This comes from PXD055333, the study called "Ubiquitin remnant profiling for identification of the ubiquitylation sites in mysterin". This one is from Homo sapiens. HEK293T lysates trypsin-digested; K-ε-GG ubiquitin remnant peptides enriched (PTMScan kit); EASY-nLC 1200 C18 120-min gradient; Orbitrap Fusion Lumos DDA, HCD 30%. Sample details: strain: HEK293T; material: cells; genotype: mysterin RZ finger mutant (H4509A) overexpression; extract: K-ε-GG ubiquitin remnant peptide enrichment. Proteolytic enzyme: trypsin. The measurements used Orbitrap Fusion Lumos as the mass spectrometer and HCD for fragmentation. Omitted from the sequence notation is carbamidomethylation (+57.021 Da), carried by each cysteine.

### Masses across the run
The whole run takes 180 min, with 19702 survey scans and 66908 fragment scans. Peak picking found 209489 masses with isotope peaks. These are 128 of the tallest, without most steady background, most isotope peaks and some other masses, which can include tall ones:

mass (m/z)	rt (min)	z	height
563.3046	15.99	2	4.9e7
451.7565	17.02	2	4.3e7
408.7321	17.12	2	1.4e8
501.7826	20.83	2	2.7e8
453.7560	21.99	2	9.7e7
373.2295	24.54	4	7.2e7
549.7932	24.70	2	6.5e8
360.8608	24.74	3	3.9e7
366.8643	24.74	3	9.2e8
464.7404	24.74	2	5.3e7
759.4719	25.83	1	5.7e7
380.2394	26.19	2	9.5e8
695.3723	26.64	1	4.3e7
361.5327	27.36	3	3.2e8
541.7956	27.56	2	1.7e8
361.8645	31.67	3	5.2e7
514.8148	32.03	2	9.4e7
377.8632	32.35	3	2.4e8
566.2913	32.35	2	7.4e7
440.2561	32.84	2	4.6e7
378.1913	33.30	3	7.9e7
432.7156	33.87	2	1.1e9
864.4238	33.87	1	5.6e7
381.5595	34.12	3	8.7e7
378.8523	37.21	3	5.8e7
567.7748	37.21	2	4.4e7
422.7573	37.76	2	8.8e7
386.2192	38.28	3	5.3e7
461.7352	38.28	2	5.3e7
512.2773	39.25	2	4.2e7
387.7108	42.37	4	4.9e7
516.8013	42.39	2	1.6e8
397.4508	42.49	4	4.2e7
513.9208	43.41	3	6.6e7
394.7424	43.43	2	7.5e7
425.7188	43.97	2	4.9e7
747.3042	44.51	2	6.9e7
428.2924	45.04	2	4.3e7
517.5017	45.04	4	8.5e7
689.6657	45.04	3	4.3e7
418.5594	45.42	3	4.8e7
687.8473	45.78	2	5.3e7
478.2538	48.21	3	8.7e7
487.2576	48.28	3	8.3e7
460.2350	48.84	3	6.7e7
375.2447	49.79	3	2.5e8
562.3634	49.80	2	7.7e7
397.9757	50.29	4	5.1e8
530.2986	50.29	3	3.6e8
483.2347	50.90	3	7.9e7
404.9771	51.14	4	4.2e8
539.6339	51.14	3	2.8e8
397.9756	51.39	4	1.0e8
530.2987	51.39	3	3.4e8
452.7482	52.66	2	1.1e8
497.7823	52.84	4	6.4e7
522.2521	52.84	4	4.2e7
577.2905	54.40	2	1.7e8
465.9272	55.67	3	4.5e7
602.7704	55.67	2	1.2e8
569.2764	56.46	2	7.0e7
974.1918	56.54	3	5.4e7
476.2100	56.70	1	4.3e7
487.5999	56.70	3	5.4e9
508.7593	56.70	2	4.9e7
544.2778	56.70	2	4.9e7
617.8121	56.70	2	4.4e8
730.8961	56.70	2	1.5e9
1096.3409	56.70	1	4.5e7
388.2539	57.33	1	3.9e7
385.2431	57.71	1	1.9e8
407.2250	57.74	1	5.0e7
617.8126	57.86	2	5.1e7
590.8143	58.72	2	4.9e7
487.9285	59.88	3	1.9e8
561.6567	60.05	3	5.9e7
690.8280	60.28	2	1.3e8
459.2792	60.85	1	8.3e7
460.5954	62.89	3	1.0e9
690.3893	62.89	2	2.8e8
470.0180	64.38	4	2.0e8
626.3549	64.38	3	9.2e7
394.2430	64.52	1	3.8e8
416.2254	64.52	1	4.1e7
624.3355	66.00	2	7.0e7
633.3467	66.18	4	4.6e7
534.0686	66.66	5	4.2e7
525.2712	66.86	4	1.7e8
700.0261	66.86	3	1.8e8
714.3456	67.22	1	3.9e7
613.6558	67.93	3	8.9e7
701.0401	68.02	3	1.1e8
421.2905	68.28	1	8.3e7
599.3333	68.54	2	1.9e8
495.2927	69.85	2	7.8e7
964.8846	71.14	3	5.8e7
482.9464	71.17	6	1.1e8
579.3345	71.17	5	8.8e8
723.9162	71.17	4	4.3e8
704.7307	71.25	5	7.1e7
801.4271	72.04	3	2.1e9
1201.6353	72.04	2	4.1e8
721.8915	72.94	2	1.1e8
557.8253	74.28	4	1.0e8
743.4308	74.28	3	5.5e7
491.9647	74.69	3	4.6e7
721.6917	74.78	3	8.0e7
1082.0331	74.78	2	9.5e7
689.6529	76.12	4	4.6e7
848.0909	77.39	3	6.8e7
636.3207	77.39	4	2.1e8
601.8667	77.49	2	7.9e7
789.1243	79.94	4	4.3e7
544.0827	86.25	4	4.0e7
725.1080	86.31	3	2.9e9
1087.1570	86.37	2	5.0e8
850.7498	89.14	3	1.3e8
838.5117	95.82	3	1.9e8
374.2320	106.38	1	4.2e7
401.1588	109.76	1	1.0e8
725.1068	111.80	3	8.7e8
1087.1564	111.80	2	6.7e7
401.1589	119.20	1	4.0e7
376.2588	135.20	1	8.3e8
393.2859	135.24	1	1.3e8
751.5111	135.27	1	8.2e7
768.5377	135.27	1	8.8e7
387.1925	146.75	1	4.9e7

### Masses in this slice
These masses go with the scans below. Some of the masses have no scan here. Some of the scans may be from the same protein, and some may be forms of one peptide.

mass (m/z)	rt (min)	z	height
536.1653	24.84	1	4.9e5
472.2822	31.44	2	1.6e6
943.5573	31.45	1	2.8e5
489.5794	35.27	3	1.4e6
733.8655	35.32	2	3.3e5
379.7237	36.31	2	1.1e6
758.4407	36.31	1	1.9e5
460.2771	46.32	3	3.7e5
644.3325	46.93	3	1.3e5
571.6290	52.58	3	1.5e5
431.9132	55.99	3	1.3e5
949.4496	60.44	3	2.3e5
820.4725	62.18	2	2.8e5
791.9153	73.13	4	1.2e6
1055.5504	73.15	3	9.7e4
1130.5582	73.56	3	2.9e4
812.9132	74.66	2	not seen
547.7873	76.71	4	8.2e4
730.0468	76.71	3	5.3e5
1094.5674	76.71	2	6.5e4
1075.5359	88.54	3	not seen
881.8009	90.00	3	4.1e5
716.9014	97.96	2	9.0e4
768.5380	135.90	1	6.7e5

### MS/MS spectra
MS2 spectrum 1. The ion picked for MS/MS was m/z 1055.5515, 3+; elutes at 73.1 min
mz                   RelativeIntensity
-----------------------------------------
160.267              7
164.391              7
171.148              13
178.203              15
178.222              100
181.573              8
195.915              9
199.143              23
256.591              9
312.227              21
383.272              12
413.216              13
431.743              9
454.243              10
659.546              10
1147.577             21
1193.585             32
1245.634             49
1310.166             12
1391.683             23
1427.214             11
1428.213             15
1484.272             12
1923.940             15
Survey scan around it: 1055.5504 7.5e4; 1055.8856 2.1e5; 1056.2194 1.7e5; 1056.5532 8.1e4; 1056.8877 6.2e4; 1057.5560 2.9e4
Fragment ions:
a2 171.148
b2 199.143
b3 312.227
b4 383.272
y3 413.216
internal PVWA 454.243
y20++ 1147.577
y10 1193.585
y22++ 1245.634
y23++ 1310.166
y24++ 1391.683
y25++ 1427.214
y17 1923.940
Match: VVLAYEPVWAIGTGK[GG]TATPQQAQEVHEK (confidence 0.90)
From: Triosephosphate isomerase (TPI1, P60174)

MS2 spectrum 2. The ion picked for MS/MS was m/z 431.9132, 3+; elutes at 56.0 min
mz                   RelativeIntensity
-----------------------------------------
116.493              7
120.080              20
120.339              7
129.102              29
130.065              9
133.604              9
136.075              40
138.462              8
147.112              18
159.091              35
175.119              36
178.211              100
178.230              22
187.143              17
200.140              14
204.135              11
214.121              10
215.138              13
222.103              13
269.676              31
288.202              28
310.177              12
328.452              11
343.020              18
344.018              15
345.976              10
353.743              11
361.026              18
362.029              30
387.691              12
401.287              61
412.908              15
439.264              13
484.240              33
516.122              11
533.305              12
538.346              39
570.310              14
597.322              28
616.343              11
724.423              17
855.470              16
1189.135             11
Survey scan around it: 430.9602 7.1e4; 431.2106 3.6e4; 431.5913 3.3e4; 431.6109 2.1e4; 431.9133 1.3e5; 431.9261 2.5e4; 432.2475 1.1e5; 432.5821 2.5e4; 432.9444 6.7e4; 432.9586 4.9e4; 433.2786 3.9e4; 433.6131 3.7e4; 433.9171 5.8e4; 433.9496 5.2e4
Fragment ions:
immonium W 159.091
y1 175.119
y4++ 269.676
y2 288.202
y3 401.287
b3 439.264
y4 538.346
b4 570.310
y5 724.423
y6 855.470
Match: PK[GG]VMWHLLR (confidence 0.99)
From: F-box/LRR-repeat protein 12 (FBXL12, Q9NXK8)

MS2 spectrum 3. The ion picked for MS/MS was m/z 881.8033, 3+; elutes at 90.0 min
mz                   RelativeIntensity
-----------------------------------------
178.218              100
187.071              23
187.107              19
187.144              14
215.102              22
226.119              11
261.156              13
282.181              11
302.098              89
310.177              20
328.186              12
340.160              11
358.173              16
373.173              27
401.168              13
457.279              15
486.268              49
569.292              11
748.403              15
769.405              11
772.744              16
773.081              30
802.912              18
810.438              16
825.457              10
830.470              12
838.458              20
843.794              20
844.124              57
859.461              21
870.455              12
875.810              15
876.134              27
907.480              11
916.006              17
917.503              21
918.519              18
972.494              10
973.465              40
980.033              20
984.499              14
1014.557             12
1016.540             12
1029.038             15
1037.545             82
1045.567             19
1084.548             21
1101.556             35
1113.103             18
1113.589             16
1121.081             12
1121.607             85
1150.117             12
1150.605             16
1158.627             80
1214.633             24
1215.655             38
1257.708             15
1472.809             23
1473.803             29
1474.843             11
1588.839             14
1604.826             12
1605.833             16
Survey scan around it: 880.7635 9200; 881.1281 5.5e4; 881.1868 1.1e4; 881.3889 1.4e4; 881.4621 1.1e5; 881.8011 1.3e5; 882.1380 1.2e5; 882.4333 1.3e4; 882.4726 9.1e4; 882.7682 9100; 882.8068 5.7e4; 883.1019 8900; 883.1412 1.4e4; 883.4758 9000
Fragment ions:
a2 187.107
b2 215.102
y2 261.156
b3-H2O 310.177
b3 328.186
internal PQN 340.160
internal TLK[GG] 457.279
y4 486.268
y18+++ 772.744
y18+++ iso1 773.081
y13++ 802.912
y19+++ 810.438
y20+++ 844.124
y14++ 859.461
precursor-H2O+++ 875.810
precursor-NH3+++ 876.134
y15-NH3++ 907.480
y15++ 916.006
y8 973.465
y16++ 980.033
b16++ 1029.038
y17++ 1037.545
y9 1101.556
y18-NH3++ 1150.117
y18++ 1158.627
y10 1214.633
y13 1604.826
y13 iso1 1605.833
Match: [Acetyl]-ATLK[GG]DQLIYNLLKEEQTPQNK (confidence 0.99)
From: L-lactate dehydrogenase A chain (LDHA, P00338)

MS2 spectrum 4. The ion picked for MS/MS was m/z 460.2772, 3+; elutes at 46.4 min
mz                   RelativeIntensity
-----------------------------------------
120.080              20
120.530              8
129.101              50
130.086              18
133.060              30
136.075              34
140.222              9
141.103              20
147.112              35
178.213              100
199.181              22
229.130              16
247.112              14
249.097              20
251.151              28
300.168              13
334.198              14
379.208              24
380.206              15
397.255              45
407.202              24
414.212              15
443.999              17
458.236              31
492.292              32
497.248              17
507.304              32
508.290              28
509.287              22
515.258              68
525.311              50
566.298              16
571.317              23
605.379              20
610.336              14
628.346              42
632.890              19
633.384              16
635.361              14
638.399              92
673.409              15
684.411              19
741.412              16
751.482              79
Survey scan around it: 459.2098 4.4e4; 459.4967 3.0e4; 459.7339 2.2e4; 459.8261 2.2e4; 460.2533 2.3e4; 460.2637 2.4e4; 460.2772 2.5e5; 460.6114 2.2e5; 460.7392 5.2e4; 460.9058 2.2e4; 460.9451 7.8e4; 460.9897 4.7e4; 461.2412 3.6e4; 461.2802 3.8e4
Fragment ions:
y1-H2O 129.101
y1-NH3 130.086
y1 147.112
internal HL 251.151
b2 300.168
internal LQH 379.208
y3 397.255
b3 414.212
internal LLQH 492.292
b4-H2O 497.248
y4-H2O 507.304
y4-NH3 508.290
b4 515.258
y4 525.311
b5-H2O 610.336
b5 628.346
y5 638.399
b6 741.412
y6 751.482
Match: K[GG]GNTLLLQHLK (confidence 0.99)
From: Ubiquitin-conjugating enzyme E2 Q1 (UBE2Q1, Q7Z7E8)

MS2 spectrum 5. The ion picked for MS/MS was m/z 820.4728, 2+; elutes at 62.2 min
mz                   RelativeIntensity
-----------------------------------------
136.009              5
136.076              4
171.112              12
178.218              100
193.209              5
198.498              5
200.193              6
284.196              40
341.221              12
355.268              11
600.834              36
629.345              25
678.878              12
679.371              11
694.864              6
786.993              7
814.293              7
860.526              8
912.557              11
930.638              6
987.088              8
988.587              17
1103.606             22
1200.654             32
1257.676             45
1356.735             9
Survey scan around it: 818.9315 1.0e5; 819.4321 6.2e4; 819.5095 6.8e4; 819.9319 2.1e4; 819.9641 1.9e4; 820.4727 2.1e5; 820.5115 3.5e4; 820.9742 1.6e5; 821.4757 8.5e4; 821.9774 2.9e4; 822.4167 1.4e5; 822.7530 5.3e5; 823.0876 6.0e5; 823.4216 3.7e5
Fragment ions: none made
Match: no reliable match

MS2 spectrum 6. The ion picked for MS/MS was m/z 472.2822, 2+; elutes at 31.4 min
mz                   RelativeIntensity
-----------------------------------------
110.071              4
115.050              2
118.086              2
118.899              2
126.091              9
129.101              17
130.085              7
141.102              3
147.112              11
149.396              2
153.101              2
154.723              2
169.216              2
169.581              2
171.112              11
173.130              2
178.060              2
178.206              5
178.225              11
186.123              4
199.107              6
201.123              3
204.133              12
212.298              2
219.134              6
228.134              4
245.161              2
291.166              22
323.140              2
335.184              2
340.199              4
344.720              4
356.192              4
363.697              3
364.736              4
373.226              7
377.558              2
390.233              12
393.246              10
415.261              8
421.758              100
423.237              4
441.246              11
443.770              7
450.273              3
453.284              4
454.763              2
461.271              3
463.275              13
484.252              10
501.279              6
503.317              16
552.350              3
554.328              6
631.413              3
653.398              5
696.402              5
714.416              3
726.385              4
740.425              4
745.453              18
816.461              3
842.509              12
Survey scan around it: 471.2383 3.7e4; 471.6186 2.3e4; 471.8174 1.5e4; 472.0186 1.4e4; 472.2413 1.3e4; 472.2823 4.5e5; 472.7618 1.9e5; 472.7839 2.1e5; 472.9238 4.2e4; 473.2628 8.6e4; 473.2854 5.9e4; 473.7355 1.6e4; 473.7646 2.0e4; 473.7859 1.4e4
Fragment ions:
y1-H2O 129.101
y1-NH3 130.085
y1 147.112
a2 171.112
y2-H2O 186.123
b2 199.107
y2 204.133
y3 291.166
internal PK[GG] 340.199
y6++ 373.226
y4 390.233
y7++ 421.758
b3-H2O 423.237
b3 441.246
internal PK[GG]I 453.284
precursor-H2O++ 463.275
y5 503.317
internal PK[GG]IV 552.350
b4 554.328
b5 653.398
internal PK[GG]IVSG 696.402
b6 740.425
y6 745.453
y7 842.509
Match: TPK[GG]IVSGK (confidence 0.99)
From: L-lactate dehydrogenase A chain (LDHA, P00338)

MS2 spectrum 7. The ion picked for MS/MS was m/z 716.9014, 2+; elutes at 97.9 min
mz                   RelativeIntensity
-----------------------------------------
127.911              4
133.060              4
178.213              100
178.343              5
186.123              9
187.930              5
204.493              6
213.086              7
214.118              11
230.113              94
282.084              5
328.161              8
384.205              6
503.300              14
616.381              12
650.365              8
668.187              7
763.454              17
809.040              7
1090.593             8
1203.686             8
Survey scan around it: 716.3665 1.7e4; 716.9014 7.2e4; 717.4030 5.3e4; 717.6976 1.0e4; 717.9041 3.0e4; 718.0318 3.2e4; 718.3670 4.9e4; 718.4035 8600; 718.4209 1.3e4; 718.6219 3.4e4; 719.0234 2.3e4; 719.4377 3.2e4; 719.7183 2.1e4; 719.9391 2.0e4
Fragment ions:
y1 133.060
a2 186.123
y2-NH3 213.086
b2 214.118
y2 230.113
b3 328.161
internal K[GG]FII 616.381
internal IFK[GG]F 650.365
b8 1090.593
b9 1203.686
Match: NVNIFK[GG]FIIPN (confidence 0.99)
From: L-lactate dehydrogenase A chain (LDHA, P00338)

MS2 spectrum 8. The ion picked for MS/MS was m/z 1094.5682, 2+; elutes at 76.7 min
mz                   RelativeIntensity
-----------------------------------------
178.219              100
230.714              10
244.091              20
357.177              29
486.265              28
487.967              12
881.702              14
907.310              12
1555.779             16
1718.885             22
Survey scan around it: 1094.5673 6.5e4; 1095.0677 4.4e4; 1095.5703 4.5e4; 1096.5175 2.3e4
Fragment ions:
b2 244.091
b3 357.177
y4 486.265
y12 1555.779
y13 1718.885
Match: DQLIYNLLK[GG]EEQTPQNK (confidence 0.90)
From: L-lactate dehydrogenase A chain (LDHA, P00338)

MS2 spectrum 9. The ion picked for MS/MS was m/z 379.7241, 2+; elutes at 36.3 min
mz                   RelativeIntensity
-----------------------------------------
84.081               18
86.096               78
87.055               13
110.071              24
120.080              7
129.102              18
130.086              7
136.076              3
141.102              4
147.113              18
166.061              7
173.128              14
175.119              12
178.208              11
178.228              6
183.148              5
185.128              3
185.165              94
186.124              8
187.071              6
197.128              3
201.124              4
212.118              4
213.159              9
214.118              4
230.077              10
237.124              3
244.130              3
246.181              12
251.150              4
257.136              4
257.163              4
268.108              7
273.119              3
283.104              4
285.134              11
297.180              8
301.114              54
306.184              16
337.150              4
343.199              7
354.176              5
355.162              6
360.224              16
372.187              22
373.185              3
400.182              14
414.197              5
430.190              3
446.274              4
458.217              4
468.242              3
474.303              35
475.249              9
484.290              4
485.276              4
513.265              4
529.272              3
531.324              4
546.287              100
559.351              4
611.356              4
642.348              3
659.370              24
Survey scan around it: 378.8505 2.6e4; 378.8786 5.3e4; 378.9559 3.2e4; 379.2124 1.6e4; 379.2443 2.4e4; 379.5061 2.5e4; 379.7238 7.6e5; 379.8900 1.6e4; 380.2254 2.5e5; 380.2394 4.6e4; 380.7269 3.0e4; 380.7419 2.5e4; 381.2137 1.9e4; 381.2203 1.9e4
Fragment ions:
immonium K-NH3 84.081
immonium L/I 86.096
immonium N 87.055
y1-H2O 129.102
y1-NH3 130.086
y1 147.113
internal IA 185.128
a2 185.165
internal NV-CO 186.124
internal AD 187.071
b2 213.159
internal NV 214.118
internal DN 230.077
y2 246.181
internal ADN 301.114
y3-NH3 343.199
y3 360.224
internal ADNV 400.182
internal IADN 414.197
y4 475.249
b5 513.265
y5 546.287
y6-NH3 642.348
y6 659.370
Match: VIADNVK (confidence 0.95)
From: Triosephosphate isomerase (TPI1, P60174)

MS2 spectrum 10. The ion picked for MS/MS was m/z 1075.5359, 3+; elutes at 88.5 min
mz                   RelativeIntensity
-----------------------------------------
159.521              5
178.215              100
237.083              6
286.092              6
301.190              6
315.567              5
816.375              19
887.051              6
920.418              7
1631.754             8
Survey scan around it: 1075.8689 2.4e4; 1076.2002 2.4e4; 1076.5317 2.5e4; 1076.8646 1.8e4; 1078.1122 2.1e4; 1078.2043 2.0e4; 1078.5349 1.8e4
Fragment ions:
y3 301.190
y16++ 816.375
y9 920.418
y16 1631.754
Match: ITVTPSSK[GG]ELLFYPPSMEAVVSGESCPGK (confidence 0.60); else anything else (confidence 0.40)
From: BOS complex subunit NOMO2 (NOMO2, Q5JPE7) (or a close relative), if the peptide is right

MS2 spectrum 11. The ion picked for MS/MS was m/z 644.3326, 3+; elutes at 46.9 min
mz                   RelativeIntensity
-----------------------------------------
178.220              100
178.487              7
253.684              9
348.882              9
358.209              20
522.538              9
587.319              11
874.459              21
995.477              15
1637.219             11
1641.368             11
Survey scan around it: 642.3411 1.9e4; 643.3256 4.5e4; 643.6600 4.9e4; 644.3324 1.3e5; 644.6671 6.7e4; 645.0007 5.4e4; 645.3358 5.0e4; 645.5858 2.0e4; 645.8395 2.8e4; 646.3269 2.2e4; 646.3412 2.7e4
Fragment ions:
y4 358.209
y6 587.319
y9 874.459
Match: NTGTEAK[GG]IQSTVTQPGGK (confidence 0.60); else anything else (confidence 0.40)
From: BOS complex subunit NOMO2 (NOMO2, Q5JPE7) (or a close relative), if the peptide is right

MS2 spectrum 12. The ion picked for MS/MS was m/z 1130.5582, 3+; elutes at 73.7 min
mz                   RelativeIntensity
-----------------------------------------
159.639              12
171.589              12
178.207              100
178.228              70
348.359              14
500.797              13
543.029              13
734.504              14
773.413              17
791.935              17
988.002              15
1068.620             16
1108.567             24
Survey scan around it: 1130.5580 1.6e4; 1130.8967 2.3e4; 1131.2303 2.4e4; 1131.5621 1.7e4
Fragment ions:
y12++ 773.413
y8 1108.567
Match: TREDNDLDSQVSQEGLGPVLQPQPK[GG]SYFK (confidence 0.40); else TREDNDLDSQVSQEGLGPVLQPQPKSYFK[GG] (confidence 0.15); else anything else (confidence 0.45)
Localization is not certain.
From: HCLS1-associated protein X-1 (HAX1, O00165), if the peptide is right

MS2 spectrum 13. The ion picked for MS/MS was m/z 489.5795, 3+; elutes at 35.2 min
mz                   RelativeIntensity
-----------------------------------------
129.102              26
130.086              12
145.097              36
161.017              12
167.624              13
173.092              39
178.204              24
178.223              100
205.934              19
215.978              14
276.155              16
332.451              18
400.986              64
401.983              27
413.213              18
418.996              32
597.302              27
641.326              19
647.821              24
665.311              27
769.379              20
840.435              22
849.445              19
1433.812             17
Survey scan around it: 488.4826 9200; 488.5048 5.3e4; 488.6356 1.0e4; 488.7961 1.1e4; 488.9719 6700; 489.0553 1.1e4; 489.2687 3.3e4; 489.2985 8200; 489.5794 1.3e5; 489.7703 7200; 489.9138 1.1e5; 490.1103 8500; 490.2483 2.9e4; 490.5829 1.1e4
Fragment ions:
y1-H2O 129.102
y1-NH3 130.086
a2 145.097
b2 173.092
y2 276.155
y3 413.213
y10++ 597.302
y5 641.326
y11++ 647.821
y6 769.379
Match: TATPQQAQEVHEK (confidence 0.99)
From: Triosephosphate isomerase (TPI1, P60174)

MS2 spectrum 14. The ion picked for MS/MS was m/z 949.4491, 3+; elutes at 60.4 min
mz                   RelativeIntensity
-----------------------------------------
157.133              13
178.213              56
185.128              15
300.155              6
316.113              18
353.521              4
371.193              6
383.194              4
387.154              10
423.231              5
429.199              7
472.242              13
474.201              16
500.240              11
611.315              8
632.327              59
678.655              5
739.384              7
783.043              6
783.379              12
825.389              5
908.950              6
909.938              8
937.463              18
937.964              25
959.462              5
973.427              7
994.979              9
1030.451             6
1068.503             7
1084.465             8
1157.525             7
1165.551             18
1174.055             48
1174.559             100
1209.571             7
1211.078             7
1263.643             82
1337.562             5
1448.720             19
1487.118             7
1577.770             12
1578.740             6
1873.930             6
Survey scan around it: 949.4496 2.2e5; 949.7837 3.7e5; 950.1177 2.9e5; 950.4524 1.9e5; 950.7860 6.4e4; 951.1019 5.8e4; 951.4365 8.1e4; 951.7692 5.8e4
Fragment ions:
a2 157.133
b2 185.128
internal AED 316.113
internal AEDA 387.154
y3 423.231
b4 429.199
a5 472.242
internal PNFD 474.201
b5 500.240
y5 611.315
y10++ 632.327
y6 739.384
y16++ 908.950
y17++ 937.463
y17++ iso1 937.964
b9 973.427
y18++ 994.979
b10 1030.451
y19++ 1068.503
y21-NH3++ 1165.551
y21++ 1174.055
y21++ iso1 1174.559
y22++ 1209.571
y10 1263.643
y12 1448.720
y13 1577.770
y17 1873.930
Match: LAEDAPNFDGPAAEGQPGQK[GG]QSTTFR (confidence 0.99)
From: Eukaryotic translation initiation factor 4 gamma 2 (EIF4G2, P78344)

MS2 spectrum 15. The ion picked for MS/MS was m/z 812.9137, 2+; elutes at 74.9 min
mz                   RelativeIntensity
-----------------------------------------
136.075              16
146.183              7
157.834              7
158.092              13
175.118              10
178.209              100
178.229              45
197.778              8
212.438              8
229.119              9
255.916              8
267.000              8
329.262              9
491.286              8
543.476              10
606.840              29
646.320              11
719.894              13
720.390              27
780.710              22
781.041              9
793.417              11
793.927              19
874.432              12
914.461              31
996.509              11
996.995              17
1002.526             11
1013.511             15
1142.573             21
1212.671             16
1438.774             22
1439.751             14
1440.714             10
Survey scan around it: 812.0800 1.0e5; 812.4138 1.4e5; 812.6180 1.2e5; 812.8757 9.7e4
Fragment ions: none made
Match: unidentified

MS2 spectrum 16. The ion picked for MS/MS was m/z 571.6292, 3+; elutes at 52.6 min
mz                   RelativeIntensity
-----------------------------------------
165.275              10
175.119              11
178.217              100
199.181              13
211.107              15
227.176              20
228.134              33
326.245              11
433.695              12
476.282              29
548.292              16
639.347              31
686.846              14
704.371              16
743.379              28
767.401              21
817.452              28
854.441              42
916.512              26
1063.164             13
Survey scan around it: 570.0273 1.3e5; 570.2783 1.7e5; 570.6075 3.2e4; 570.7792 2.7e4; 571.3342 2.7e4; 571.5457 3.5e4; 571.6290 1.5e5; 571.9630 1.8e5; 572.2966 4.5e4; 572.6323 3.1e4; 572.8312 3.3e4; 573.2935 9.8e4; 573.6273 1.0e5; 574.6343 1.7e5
Fragment ions:
y1 175.119
b2-NH3 211.107
b2 228.134
y4 476.282
y5 639.347
y12++ 743.379
y6 767.401
y7 854.441
Match: VQFGANK[GG]SQYSLTR (confidence 0.90)
From: Ubiquitin-conjugating enzyme E2 Q1 (UBE2Q1, Q7Z7E8)

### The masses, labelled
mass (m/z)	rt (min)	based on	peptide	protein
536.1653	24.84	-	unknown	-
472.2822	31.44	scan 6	TPK[GG]IVSGK	LDHA
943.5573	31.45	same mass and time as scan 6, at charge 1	TPK[GG]IVSGK	LDHA
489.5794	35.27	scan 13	TATPQQAQEVHEK	TPI1
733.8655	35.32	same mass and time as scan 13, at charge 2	TATPQQAQEVHEK	TPI1
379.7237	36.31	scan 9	VIADNVK	TPI1
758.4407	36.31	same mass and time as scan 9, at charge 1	VIADNVK	TPI1
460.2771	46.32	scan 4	K[GG]GNTLLLQHLK	UBE2Q1
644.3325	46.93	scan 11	NTGTEAK[GG]IQSTVTQPGGK (uncertain)	NOMO2 (or a close relative), if the peptide is right
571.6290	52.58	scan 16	VQFGANK[GG]SQYSLTR	UBE2Q1
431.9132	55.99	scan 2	PK[GG]VMWHLLR	FBXL12
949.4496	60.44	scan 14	LAEDAPNFDGPAAEGQPGQK[GG]QSTTFR	EIF4G2
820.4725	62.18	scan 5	unknown	-
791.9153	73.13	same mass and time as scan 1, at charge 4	VVLAYEPVWAIGTGK[GG]TATPQQAQEVHEK	TPI1
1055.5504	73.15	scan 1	VVLAYEPVWAIGTGK[GG]TATPQQAQEVHEK	TPI1
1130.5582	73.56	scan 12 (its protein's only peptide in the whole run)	TREDNDLDSQVSQEGLGPVLQPQPK[GG]SYFK (only a guess)	HAX1, if the peptide is right (rests on one peptide)
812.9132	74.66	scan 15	unknown	-
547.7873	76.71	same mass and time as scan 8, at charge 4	DQLIYNLLK[GG]EEQTPQNK	LDHA
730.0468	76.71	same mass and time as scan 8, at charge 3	DQLIYNLLK[GG]EEQTPQNK	LDHA
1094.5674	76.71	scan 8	DQLIYNLLK[GG]EEQTPQNK	LDHA
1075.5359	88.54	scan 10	ITVTPSSK[GG]ELLFYPPSMEAVVSGESCPGK (uncertain)	NOMO2 (or a close relative), if the peptide is right
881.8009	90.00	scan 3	[Acetyl]-ATLK[GG]DQLIYNLLKEEQTPQNK	LDHA
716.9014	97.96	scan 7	NVNIFK[GG]FIIPN	LDHA
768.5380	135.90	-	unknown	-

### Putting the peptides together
- Scans 1, 9 and 13: 3 peptides of Triosephosphate isomerase (TPI1, P60174). These scans cover residues 150-156 and 161-188 of its 249 residues.
- Scans 3, 6, 7 and 8: 4 peptides of L-lactate dehydrogenase A chain (LDHA, P00338). These scans cover residues 2-22, 74-81 and 113-123 of its 332 residues.
- Scans 4 and 16: 2 peptides of Ubiquitin-conjugating enzyme E2 Q1 (UBE2Q1, Q7Z7E8). These scans cover residues 140-150 and 384-397 of its 422 residues.